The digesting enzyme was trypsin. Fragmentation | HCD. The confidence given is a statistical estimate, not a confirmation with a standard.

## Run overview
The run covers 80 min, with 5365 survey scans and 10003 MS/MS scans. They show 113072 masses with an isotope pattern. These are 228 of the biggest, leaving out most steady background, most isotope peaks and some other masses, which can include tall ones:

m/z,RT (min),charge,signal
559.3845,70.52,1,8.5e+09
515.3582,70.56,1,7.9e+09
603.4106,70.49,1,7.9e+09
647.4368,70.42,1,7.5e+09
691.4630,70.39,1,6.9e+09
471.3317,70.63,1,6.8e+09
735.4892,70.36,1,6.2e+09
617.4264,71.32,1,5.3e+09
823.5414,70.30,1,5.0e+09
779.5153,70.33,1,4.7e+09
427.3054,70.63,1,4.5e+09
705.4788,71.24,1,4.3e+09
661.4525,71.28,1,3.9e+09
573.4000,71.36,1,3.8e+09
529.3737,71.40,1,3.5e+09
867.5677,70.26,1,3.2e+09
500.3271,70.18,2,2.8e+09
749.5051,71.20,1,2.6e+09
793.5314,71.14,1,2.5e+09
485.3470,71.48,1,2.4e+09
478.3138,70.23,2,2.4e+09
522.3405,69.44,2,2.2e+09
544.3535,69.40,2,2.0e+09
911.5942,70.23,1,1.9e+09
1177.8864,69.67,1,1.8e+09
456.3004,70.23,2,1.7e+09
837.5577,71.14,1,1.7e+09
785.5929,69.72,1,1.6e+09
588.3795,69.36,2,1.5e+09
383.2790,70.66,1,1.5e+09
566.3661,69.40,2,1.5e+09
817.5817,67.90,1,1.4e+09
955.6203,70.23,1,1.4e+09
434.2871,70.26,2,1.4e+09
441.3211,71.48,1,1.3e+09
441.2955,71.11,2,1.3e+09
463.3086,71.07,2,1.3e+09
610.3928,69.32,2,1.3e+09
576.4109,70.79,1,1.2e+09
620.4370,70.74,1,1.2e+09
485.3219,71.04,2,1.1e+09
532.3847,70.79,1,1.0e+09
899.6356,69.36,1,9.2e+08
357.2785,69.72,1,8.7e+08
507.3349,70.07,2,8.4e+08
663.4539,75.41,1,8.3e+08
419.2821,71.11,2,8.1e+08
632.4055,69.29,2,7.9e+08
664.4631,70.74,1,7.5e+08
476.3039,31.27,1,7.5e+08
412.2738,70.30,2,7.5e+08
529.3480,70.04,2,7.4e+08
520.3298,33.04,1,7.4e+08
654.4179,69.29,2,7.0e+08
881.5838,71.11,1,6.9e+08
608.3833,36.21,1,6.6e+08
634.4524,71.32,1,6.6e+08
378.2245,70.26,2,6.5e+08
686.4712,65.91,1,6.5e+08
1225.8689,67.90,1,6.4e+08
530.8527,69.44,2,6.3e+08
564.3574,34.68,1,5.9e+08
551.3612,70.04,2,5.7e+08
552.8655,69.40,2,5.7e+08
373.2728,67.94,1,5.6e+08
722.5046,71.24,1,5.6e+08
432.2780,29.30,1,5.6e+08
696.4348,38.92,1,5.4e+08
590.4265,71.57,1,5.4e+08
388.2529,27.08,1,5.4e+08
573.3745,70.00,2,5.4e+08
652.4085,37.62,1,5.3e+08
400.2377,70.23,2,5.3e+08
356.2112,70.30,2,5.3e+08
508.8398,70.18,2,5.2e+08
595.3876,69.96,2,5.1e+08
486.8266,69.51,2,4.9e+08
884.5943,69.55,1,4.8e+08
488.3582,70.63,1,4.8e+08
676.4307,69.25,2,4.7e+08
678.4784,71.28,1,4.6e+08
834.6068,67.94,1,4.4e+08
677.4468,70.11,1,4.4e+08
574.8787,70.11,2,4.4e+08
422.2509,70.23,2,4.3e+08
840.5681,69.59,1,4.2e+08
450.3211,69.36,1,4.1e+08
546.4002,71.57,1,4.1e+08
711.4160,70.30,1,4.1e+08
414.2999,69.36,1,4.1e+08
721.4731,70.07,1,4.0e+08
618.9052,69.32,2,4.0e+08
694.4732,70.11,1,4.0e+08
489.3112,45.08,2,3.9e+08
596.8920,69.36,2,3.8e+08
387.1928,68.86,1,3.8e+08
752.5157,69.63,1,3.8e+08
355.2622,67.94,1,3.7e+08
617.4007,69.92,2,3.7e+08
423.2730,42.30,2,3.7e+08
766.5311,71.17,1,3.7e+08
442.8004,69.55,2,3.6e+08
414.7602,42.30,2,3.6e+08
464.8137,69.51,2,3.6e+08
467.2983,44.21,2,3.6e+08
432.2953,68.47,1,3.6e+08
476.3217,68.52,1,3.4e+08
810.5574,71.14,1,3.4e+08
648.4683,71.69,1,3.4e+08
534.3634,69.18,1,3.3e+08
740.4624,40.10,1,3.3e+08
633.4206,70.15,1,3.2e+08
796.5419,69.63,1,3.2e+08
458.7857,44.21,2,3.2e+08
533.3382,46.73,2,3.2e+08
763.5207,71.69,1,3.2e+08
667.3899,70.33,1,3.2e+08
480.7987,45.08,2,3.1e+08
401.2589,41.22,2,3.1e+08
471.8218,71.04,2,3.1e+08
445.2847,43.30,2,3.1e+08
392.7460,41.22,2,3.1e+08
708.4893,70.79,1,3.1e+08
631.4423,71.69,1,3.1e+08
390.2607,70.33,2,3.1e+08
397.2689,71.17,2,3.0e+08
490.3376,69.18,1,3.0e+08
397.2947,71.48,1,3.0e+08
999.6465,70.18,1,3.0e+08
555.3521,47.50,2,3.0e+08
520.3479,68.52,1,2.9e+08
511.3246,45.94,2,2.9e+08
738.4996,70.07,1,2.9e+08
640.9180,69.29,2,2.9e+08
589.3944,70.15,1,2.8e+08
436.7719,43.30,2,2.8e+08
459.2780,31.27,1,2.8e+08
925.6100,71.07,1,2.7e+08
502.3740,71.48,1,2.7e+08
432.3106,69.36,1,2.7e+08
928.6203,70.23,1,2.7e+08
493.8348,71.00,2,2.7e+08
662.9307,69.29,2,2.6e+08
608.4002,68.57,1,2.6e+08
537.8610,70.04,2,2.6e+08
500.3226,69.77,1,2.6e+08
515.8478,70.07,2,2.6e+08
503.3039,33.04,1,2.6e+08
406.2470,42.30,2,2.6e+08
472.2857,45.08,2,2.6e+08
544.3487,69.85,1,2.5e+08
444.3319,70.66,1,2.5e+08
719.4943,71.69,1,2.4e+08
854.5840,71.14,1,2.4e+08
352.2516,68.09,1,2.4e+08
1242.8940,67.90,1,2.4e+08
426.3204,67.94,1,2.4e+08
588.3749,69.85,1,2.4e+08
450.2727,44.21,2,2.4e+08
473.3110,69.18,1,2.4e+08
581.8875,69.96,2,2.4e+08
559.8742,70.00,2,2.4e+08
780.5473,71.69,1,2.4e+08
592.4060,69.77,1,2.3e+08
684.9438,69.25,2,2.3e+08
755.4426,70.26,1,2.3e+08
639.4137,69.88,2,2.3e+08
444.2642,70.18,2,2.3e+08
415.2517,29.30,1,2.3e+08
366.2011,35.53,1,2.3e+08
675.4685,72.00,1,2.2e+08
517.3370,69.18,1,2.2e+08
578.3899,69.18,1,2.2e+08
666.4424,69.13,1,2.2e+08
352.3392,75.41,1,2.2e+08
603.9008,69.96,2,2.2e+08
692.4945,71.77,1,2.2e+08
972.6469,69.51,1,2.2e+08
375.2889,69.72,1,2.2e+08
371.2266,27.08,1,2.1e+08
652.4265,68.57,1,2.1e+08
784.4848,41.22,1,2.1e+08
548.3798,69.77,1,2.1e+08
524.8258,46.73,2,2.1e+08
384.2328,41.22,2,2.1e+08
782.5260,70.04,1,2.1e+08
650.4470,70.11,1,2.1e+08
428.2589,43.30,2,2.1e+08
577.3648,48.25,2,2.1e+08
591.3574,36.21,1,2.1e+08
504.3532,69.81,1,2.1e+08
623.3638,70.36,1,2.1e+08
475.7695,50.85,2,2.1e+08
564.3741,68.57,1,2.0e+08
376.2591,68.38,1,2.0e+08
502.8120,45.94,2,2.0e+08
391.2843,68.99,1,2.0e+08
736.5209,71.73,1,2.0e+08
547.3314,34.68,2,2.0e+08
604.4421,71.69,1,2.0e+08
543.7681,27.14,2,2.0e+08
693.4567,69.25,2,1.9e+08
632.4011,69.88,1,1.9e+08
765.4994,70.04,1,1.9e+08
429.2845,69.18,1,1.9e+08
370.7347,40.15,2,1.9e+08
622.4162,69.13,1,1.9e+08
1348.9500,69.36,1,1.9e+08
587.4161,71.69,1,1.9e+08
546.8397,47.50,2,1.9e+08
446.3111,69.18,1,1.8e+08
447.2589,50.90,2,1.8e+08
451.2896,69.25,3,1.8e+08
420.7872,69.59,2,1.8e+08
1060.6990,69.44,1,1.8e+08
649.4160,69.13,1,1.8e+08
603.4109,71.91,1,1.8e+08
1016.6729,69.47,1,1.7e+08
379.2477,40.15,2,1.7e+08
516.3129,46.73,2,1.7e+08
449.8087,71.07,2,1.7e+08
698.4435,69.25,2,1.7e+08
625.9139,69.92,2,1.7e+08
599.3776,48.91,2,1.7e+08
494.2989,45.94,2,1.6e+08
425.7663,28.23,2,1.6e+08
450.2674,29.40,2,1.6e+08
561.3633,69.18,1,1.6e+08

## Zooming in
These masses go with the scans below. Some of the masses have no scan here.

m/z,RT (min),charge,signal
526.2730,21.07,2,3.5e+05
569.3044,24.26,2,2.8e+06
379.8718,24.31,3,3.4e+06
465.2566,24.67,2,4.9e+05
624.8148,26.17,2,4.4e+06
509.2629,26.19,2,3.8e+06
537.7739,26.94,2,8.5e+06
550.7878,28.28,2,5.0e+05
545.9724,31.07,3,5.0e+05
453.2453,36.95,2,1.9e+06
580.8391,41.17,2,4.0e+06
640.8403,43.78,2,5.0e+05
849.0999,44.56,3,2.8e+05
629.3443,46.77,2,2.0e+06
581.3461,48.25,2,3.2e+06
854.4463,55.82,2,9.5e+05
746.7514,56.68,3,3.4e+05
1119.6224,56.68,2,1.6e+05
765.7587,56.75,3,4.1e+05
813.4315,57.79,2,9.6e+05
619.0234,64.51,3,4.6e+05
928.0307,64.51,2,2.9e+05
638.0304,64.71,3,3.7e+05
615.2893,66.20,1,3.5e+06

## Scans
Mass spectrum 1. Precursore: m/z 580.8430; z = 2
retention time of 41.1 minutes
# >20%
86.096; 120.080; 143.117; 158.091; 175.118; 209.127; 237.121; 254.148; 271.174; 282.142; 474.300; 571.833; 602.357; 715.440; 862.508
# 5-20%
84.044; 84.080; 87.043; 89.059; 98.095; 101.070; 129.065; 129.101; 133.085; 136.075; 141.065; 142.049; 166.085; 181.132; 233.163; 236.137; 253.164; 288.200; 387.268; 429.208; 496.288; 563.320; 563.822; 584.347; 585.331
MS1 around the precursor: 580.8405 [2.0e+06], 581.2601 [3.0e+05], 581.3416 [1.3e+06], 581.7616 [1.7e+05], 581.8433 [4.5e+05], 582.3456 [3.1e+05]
Sequence: (+57.02)-QIFIQSVIR
How sure: unlikely
Competing matches: n/a
Marked peaks: [(86.096, "imm(L/I)"), (282.142, "b2-NH3"), (120.080, "imm(F)"), (271.174, "a2"), (602.357, "y5"), (862.508, "y7"), (175.118, "y1"), (715.440, "y6"), (474.300, "y4"), (158.091, "a1"), (571.833, "parent-H2O 2+"), (288.200, "y2"), (585.331, "y5-NH3"), (84.044, "imm(Q-NH3)"), (101.070, "imm(Q)"), (429.208, "b3-NH3"), (387.268, "y3"), (584.347, "y5-H2O")]

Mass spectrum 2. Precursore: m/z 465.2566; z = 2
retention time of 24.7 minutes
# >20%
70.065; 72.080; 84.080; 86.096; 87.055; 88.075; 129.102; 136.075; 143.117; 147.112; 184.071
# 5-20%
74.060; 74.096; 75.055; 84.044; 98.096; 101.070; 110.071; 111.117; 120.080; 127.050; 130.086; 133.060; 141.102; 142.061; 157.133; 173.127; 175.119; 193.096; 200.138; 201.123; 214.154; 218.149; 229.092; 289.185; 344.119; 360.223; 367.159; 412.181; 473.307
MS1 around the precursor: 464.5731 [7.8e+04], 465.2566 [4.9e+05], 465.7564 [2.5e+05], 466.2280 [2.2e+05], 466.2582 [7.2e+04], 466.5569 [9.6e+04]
Sequence: (+57.02)-GNDIIAAAK
How sure: likely
Competing matches: n/a
Marked peaks: [(86.096, "imm(L/I)"), (129.102, "y1-H2O"), (87.055, "a1"), (84.080, "imm(K-NH3)"), (147.112, "y1"), (130.086, "y1-NH3"), (201.123, "y2-NH3"), (473.307, "y5"), (360.223, "y4"), (200.138, "y2-H2O"), (218.149, "y2"), (229.092, "b2"), (344.119, "b3"), (289.185, "y3")]

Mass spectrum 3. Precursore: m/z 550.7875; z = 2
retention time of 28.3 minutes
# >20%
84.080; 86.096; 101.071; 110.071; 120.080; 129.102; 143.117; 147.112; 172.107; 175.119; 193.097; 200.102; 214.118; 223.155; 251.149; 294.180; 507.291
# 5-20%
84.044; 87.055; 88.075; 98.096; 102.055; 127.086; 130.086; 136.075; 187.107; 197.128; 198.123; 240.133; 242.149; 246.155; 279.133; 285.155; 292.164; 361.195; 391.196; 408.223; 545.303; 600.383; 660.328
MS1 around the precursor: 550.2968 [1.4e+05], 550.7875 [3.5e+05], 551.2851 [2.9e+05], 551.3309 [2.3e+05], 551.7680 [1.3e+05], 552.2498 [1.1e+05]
Sequence: (+57.02)-AAQLDGLEAR
How sure: possible
Competing matches: n/a
Marked peaks: [(101.071, "a1"), (172.107, "a2"), (86.096, "imm(L/I)"), (200.102, "b2"), (175.119, "y1"), (84.044, "imm(E-H2O)"), (246.155, "y2"), (545.303, "y5"), (660.328, "y6"), (102.055, "imm(E)")]

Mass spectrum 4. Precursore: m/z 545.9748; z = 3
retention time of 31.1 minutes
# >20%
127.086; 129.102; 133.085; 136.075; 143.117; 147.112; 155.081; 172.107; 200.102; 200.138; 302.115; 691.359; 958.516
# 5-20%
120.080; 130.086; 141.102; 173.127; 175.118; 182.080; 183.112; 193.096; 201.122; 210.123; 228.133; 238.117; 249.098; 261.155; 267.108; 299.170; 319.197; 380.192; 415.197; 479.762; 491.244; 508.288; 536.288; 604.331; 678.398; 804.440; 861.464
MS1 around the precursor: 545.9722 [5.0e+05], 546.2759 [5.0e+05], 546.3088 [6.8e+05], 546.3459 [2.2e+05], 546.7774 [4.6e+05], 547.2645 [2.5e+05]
Sequence: (+57.02)-IKIEHPGLSIGDTAK
How sure: possible
Competing matches: IKIEH(+57.02)PGLSIGDTAK, unlikely
The doubt is over which residue is modified.
Marked peaks (top candidate): [(143.117, "a1"), (129.102, "y1-H2O"), (958.516, "y10"), (200.138, "y2-H2O"), (127.086, "PG-CO internal"), (147.112, "y1"), (155.081, "PG internal"), (691.359, "y7"), (861.464, "y9"), (319.197, "y3"), (141.102, "b2-H2O 2+"), (130.086, "y1-NH3"), (491.244, "y5"), (380.192, "IEH internal"), (508.288, "KIEH internal"), (479.762, "y10 2+"), (201.122, "y2-NH3"), (267.108, "EH internal"), (604.331, "y6"), (804.440, "y8"), (249.098, "EH-H2O internal")]

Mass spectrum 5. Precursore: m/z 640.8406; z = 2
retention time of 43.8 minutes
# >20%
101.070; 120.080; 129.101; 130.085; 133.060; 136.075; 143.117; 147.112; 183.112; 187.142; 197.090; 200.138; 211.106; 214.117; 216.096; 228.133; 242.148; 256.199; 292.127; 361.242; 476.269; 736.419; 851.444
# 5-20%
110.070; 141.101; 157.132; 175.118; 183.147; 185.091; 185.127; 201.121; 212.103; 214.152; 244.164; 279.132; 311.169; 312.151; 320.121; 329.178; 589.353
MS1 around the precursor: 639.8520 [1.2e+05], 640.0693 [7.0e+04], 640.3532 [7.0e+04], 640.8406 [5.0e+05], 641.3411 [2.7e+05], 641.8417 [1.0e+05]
Sequence: LNTTDFLDTIK
How sure: confident
Competing matches: n/a
Marked peaks: [(120.080, "imm(F)"), (228.133, "b2"), (129.101, "y1-H2O"), (147.112, "y1"), (211.106, "b2-NH3"), (200.138, "a2"), (130.085, "y1-NH3"), (851.444, "y7"), (216.096, "NT internal"), (361.242, "y3"), (736.419, "y6"), (476.269, "y4"), (312.151, "b3-NH3"), (589.353, "y5"), (311.169, "b3-H2O"), (329.178, "b3")]

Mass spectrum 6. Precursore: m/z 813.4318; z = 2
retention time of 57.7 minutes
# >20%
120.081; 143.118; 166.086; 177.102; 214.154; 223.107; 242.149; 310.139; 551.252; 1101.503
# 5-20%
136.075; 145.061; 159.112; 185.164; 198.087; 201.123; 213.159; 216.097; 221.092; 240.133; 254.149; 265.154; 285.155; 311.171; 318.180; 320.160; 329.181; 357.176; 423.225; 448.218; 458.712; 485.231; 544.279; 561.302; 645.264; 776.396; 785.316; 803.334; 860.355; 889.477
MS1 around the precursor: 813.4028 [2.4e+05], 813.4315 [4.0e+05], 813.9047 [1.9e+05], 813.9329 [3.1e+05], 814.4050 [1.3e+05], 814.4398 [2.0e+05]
Sequence: YGVQLSQIQSVISGF
How sure: confident
Competing matches: n/a
Marked peaks: [(120.081, "imm(F)"), (166.086, "y1"), (223.107, "y2"), (242.149, "QL internal"), (214.154, "QL-CO internal"), (310.139, "y3"), (201.123, "LS internal"), (185.164, "VI-CO internal"), (776.396, "b7"), (221.092, "b2"), (136.075, "imm(Y)"), (448.218, "b4"), (889.477, "b8"), (561.302, "b5"), (311.171, "QLS-H2O internal"), (329.181, "QLS internal"), (216.097, "SQ internal"), (145.061, "SG internal"), (198.087, "SQ-H2O internal"), (320.160, "b3"), (544.279, "b5-NH3"), (423.225, "y4"), (285.155, "GVQ internal"), (213.159, "VI internal")]

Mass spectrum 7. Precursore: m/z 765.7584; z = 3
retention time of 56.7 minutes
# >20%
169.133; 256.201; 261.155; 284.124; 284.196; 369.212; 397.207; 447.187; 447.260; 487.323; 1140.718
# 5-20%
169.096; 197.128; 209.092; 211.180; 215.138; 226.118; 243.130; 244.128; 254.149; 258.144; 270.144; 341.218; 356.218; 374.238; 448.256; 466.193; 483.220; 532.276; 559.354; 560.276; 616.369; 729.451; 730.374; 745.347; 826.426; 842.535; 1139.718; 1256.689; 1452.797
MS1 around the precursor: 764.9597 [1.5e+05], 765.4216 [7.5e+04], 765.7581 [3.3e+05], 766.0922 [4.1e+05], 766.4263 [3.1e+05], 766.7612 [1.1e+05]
Sequence: (+57.02)-LLYPADIPVGNDQLLELLNK
How sure: likely
Competing matches: n/a
Marked peaks: [(256.201, "a2"), (284.196, "b2"), (284.124, "PAD internal"), (261.155, "y2"), (447.187, "YPAD internal"), (447.260, "b3"), (169.133, "PV-CO internal"), (397.207, "PADI internal"), (487.323, "y4"), (729.451, "y6"), (483.220, "PVGND internal"), (197.128, "PV internal"), (374.238, "y3"), (730.374, "b6"), (616.369, "y5"), (1256.689, "y11"), (842.535, "y7"), (356.218, "y6-H2O 2+"), (244.128, "y2-NH3"), (1452.797, "y13"), (254.149, "PVG internal"), (169.096, "PA internal"), (341.218, "LLN internal")]

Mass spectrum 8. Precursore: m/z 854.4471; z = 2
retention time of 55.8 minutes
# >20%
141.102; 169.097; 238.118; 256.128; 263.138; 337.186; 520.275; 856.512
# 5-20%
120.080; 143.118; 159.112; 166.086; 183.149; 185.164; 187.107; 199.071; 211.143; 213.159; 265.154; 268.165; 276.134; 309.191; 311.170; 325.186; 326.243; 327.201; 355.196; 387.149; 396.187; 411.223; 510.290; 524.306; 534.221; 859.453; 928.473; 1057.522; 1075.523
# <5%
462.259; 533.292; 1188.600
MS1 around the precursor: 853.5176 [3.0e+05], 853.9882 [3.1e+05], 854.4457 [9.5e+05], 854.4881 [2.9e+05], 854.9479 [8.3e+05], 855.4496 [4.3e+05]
Sequence: VLIFQEESEIPASVF
How sure: confident
Competing matches: n/a
Marked peaks: [(238.118, "PAS-H2O internal"), (256.128, "PAS internal"), (520.275, "y5"), (355.196, "PASV internal"), (120.080, "imm(F)"), (213.159, "b2"), (166.086, "y1"), (1075.523, "b9"), (185.164, "a2"), (265.154, "y2"), (1057.522, "b9-H2O"), (928.473, "b8-H2O"), (387.149, "QEE internal"), (326.243, "b3"), (411.223, "EIPA internal"), (534.221, "FQEE internal"), (859.453, "b7"), (1188.600, "b10")]

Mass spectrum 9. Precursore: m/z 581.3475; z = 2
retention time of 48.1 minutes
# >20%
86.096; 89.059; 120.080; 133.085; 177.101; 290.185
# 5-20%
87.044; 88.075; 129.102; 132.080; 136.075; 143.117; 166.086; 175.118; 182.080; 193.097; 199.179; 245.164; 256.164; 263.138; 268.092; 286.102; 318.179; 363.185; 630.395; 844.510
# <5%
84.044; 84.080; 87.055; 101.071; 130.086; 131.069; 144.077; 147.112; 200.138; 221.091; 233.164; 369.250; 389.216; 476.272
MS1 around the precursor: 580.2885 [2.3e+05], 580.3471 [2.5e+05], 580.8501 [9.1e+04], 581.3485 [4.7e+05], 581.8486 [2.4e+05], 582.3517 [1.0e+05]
Sequence: (+57.02)-FIAAIILSEK
How sure: possible
Competing matches: n/a
Marked peaks: [(177.101, "a1"), (290.185, "a2"), (86.096, "imm(L/I)"), (120.080, "imm(F)"), (844.510, "y8"), (318.179, "b2"), (363.185, "y3"), (129.102, "y1-H2O"), (256.164, "IAA internal"), (369.250, "IAAI internal"), (476.272, "y4"), (84.044, "imm(E-H2O)"), (84.080, "imm(K-NH3)"), (147.112, "y1"), (389.216, "b3"), (130.086, "y1-NH3")]

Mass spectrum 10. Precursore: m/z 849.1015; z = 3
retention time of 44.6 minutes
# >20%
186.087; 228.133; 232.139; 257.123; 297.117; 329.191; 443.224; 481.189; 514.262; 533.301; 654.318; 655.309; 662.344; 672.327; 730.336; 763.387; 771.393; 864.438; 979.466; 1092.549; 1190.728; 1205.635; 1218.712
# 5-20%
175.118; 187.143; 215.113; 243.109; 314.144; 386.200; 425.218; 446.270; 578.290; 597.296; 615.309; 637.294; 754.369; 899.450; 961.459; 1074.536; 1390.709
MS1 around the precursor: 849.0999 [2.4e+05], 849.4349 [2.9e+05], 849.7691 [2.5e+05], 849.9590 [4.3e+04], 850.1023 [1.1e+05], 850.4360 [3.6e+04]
Sequence: (+57.02)-LGSQATGVQGQAGQLLDTTESTLGR
How sure: likely
Competing matches: n/a
Marked peaks: [(979.466, "y9"), (1092.549, "y10"), (864.438, "y8"), (533.301, "y5"), (514.262, "b5"), (763.387, "y7"), (228.133, "b2"), (232.139, "y2"), (186.087, "QG internal"), (771.393, "b8"), (662.344, "y6"), (672.327, "b7"), (655.309, "b7-NH3"), (654.318, "b7-H2O"), (257.123, "GQA internal"), (1205.635, "y11"), (443.224, "b4"), (961.459, "y9-H2O"), (175.118, "y1"), (615.309, "b6"), (425.218, "b4-H2O"), (446.270, "y4"), (597.296, "b6-H2O"), (314.144, "QGQ internal"), (215.113, "y2-NH3"), (754.369, "b8-NH3"), (386.200, "TGVQ internal"), (1390.709, "y13"), (899.450, "b9"), (1074.536, "y10-H2O")]

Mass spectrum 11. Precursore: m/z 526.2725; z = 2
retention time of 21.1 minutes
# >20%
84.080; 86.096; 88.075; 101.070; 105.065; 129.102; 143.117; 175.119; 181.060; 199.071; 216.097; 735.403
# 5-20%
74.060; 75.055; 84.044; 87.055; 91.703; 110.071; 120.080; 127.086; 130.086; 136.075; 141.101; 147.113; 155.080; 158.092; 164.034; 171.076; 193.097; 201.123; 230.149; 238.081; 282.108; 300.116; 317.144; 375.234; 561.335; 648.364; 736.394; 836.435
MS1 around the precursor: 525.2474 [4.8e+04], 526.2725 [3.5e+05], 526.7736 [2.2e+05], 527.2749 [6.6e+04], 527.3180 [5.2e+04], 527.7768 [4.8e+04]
Sequence: SQTSSSVSLR
How sure: confident
Competing matches: n/a
Marked peaks: [(216.097, "b2"), (86.096, "imm(L/I)"), (175.119, "y1"), (199.071, "b2-NH3"), (101.070, "imm(Q)"), (735.403, "y7"), (561.335, "y5"), (648.364, "y6"), (84.044, "imm(Q-NH3)"), (375.234, "y3"), (74.060, "imm(T)"), (836.435, "y8"), (317.144, "b3"), (158.092, "y1-NH3"), (300.116, "b3-NH3")]

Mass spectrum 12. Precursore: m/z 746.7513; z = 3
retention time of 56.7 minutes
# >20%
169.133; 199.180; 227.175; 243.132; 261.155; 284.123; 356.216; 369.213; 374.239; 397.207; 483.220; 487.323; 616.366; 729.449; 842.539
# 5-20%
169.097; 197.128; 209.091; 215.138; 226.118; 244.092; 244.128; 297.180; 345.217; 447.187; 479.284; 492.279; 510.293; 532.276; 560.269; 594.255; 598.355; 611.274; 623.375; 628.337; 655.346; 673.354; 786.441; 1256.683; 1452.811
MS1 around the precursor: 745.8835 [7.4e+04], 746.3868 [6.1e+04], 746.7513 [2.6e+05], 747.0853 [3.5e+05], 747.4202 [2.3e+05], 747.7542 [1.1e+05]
Sequence: LLYPADIPVGNDQLLELLNK
How sure: confident
Competing matches: n/a
Marked peaks: [(284.123, "PAD internal"), (199.180, "a2"), (227.175, "b2"), (261.155, "y2"), (729.449, "y6"), (487.323, "y4"), (397.207, "PADI internal"), (374.239, "y3"), (616.366, "y5"), (169.133, "PV-CO internal"), (483.220, "PVGND internal"), (842.539, "y7"), (243.132, "LE internal"), (356.216, "LLE internal"), (673.354, "b6"), (197.128, "PV internal"), (447.187, "YPAD internal"), (786.441, "b7"), (244.128, "y2-NH3"), (611.274, "PVGNDQ internal"), (1256.683, "y11"), (169.097, "PA internal"), (1452.811, "y13"), (244.092, "DQ internal"), (655.346, "b6-H2O"), (598.355, "y5-H2O"), (215.138, "LE-CO internal")]

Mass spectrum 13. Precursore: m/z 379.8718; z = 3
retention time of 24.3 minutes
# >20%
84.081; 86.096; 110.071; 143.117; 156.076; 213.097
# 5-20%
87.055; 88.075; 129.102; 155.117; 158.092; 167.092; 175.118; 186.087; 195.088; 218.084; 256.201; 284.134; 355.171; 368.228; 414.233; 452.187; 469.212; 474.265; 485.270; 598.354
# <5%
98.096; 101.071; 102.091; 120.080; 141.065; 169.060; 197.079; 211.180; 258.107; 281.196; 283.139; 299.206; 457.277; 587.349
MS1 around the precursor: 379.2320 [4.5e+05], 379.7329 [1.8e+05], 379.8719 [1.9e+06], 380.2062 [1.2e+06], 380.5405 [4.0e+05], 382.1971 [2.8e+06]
Sequence: KVADALANAAGH
How sure: confident
Competing matches: n/a
Marked peaks: [(86.096, "imm(L/I)"), (156.076, "y1"), (84.081, "imm(K-NH3)"), (213.097, "y2"), (110.071, "imm(H)"), (485.270, "b5"), (284.134, "y3"), (87.055, "imm(N)"), (355.171, "y4"), (186.087, "AN internal"), (195.088, "y2-H2O"), (598.354, "b6"), (452.187, "y5-NH3"), (469.212, "y5"), (158.092, "AN-CO internal"), (414.233, "b4"), (299.206, "b3"), (457.277, "a5"), (258.107, "ADA internal"), (281.196, "b3-H2O")]

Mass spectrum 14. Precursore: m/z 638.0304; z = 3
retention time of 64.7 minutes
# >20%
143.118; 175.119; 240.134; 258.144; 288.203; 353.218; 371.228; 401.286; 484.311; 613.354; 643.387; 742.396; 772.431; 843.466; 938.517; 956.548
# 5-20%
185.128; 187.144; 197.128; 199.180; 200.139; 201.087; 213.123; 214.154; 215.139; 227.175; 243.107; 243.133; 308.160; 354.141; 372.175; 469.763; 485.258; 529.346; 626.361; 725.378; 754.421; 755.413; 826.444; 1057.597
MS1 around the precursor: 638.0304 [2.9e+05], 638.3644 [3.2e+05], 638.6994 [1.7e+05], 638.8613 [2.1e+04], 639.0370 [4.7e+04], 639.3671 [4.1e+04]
Sequence: (+57.02)-LSLLEELTLAENQLLR
How sure: likely
Competing matches: n/a
Marked peaks: [(843.466, "y7"), (772.431, "y6"), (643.387, "y5"), (143.118, "a1"), (353.218, "b3-H2O"), (742.396, "b6"), (175.119, "y1"), (240.134, "b2-H2O"), (288.203, "y2"), (613.354, "b5"), (258.144, "b2"), (484.311, "b4"), (371.228, "b3"), (401.286, "y3"), (938.517, "b8-H2O"), (187.144, "LT-CO internal"), (372.175, "LEE internal"), (529.346, "y4"), (215.139, "LT internal"), (1057.597, "y9"), (185.128, "LA internal"), (754.421, "y6-H2O"), (197.128, "LT-H2O internal"), (243.107, "NQ internal"), (201.087, "AE internal"), (243.133, "LE internal"), (826.444, "y7-NH3"), (626.361, "y5-NH3"), (227.175, "LL internal"), (199.180, "LL-CO internal"), (485.258, "LLEE internal")]

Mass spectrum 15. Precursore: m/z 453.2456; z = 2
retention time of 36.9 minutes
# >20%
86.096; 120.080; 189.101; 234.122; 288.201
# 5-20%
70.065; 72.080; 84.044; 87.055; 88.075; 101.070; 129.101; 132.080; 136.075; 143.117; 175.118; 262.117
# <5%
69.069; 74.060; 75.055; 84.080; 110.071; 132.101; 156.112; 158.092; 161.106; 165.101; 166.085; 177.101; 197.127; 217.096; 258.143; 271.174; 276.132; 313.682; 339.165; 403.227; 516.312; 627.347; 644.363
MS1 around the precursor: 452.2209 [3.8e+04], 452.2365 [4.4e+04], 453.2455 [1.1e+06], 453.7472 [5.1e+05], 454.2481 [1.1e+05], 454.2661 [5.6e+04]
Sequence: (+57.02)-GFQLDIR
How sure: likely
Competing matches: n/a
Marked peaks: [(234.122, "a2"), (120.080, "imm(F)"), (288.201, "y2"), (86.096, "imm(L/I)"), (175.118, "y1"), (87.055, "a1"), (101.070, "imm(Q)"), (262.117, "b2"), (84.044, "imm(Q-NH3)"), (403.227, "y3"), (516.312, "y4"), (313.682, "y5-H2O 2+"), (644.363, "y5"), (276.132, "FQ internal"), (158.092, "y1-NH3"), (271.174, "y2-NH3"), (627.347, "y5-NH3")]

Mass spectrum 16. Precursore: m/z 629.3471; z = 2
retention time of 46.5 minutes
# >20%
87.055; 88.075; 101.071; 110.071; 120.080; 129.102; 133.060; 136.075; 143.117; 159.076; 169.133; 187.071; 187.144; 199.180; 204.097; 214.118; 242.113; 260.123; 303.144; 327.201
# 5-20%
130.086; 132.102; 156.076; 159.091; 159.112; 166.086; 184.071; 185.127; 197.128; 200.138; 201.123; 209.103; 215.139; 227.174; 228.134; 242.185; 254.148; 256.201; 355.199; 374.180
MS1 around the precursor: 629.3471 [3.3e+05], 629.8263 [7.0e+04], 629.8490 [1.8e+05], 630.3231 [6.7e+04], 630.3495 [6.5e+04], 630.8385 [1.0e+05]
Sequence: TGTIVALEVAHF
How sure: likely
Competing matches: n/a
Marked peaks: [(242.113, "b3-H2O"), (120.080, "imm(F)"), (110.071, "imm(H)"), (303.144, "y2"), (260.123, "b3"), (159.076, "b2"), (355.199, "b4-H2O"), (374.180, "y3"), (166.086, "y1")]

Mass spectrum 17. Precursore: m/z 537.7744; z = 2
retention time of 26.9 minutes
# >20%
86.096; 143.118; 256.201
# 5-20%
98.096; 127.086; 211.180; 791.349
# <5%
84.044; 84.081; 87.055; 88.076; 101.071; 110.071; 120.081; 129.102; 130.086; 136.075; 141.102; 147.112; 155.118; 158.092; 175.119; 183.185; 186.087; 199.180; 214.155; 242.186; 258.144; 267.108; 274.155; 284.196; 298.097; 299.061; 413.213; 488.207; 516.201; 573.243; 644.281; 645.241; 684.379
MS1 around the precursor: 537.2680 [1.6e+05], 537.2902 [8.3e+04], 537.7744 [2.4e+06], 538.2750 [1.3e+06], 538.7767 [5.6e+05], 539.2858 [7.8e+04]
Sequence: (+57.02)-LIFAC(+57.02)HEK
How sure: likely
Competing matches: n/a
Marked peaks: [(143.118, "a1"), (256.201, "a2"), (86.096, "imm(L/I)"), (791.349, "y6"), (129.102, "y1-H2O"), (284.196, "b2"), (84.081, "imm(K-NH3)"), (120.081, "imm(F)"), (110.071, "imm(H)"), (413.213, "y3"), (644.281, "y5"), (267.108, "HE internal"), (573.243, "y4"), (298.097, "C(+57.02)H internal"), (258.144, "y2-H2O"), (130.086, "y1-NH3"), (516.201, "FAC(+57.02)H internal"), (147.112, "y1"), (84.044, "imm(E-H2O)")]

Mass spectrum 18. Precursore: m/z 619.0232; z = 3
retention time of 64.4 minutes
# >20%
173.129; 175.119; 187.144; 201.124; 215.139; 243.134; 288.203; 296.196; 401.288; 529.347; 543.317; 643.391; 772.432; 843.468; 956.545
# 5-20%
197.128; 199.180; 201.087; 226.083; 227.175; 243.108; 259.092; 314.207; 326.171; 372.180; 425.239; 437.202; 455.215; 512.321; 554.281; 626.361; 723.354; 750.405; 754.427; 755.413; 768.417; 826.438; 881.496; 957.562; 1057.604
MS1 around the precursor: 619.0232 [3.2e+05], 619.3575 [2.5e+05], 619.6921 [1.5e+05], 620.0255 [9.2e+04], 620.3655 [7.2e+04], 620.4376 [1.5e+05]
Sequence: LSLLEELTLAENQLLR
How sure: confident
Competing matches: n/a
Marked peaks: [(843.468, "y7"), (772.432, "y6"), (643.391, "y5"), (175.119, "y1"), (288.203, "y2"), (296.196, "b3-H2O"), (401.288, "y3"), (529.347, "y4"), (201.124, "b2"), (956.545, "y8"), (173.129, "a2"), (215.139, "LT internal"), (187.144, "LT-CO internal"), (243.134, "LE internal"), (372.180, "LEE internal"), (826.438, "y7-NH3"), (626.361, "y5-NH3"), (243.108, "NQ internal"), (259.092, "EE internal"), (881.496, "b8-H2O"), (754.427, "y6-H2O"), (1057.604, "y9"), (227.175, "LL internal"), (314.207, "b3"), (201.087, "AE internal"), (199.180, "LL-CO internal"), (197.128, "LT-H2O internal"), (512.321, "y4-NH3")]

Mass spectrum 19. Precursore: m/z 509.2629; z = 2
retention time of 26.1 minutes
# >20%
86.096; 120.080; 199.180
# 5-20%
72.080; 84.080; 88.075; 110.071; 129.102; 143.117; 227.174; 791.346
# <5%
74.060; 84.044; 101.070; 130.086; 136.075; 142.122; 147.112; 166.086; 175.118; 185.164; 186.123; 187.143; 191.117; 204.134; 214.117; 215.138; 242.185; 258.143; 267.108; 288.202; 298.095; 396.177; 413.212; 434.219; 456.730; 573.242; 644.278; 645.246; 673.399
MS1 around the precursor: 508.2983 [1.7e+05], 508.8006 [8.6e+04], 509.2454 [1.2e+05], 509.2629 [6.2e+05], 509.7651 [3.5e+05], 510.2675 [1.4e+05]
Sequence: LIFAC(+57.02)HEK
How sure: confident
Competing matches: n/a
Marked peaks: [(86.096, "imm(L/I)"), (199.180, "a2"), (120.080, "imm(F)"), (129.102, "y1-H2O"), (84.080, "imm(K-NH3)"), (227.174, "b2"), (791.346, "y6"), (110.071, "imm(H)"), (644.278, "y5"), (130.086, "y1-NH3"), (147.112, "y1"), (573.242, "y4"), (413.212, "y3"), (84.044, "imm(E-H2O)"), (396.177, "y6 2+"), (267.108, "HE internal"), (298.095, "C(+57.02)H internal"), (258.143, "y2-H2O")]

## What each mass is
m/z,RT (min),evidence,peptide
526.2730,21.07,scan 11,SQTSSSVSLR
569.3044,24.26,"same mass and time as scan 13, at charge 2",KVADALANAAGH
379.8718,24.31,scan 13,KVADALANAAGH
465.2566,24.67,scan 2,(+57.02)-GNDIIAAAK (uncertain)
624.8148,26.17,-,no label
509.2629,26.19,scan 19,LIFAC(+57.02)HEK
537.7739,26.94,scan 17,(+57.02)-LIFAC(+57.02)HEK (uncertain)
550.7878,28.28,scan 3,(+57.02)-AAQLDGLEAR (uncertain)
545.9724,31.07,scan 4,(+57.02)-IKIEHPGLSIGDTAK (uncertain)
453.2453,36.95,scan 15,(+57.02)-GFQLDIR (uncertain)
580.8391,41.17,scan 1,(+57.02)-QIFIQSVIR (only a guess)
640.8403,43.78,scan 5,LNTTDFLDTIK
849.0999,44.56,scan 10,(+57.02)-LGSQATGVQGQAGQLLDTTESTLGR (uncertain)
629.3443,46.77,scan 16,TGTIVALEVAHF (uncertain)
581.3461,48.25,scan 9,(+57.02)-FIAAIILSEK (uncertain)
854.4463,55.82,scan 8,VLIFQEESEIPASVF
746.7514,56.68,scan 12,LLYPADIPVGNDQLLELLNK
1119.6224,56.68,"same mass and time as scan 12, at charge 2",LLYPADIPVGNDQLLELLNK
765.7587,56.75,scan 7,(+57.02)-LLYPADIPVGNDQLLELLNK (uncertain)
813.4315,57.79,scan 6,YGVQLSQIQSVISGF
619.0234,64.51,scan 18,LSLLEELTLAENQLLR
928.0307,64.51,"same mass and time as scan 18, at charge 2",LSLLEELTLAENQLLR
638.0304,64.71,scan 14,(+57.02)-LSLLEELTLAENQLLR (uncertain)
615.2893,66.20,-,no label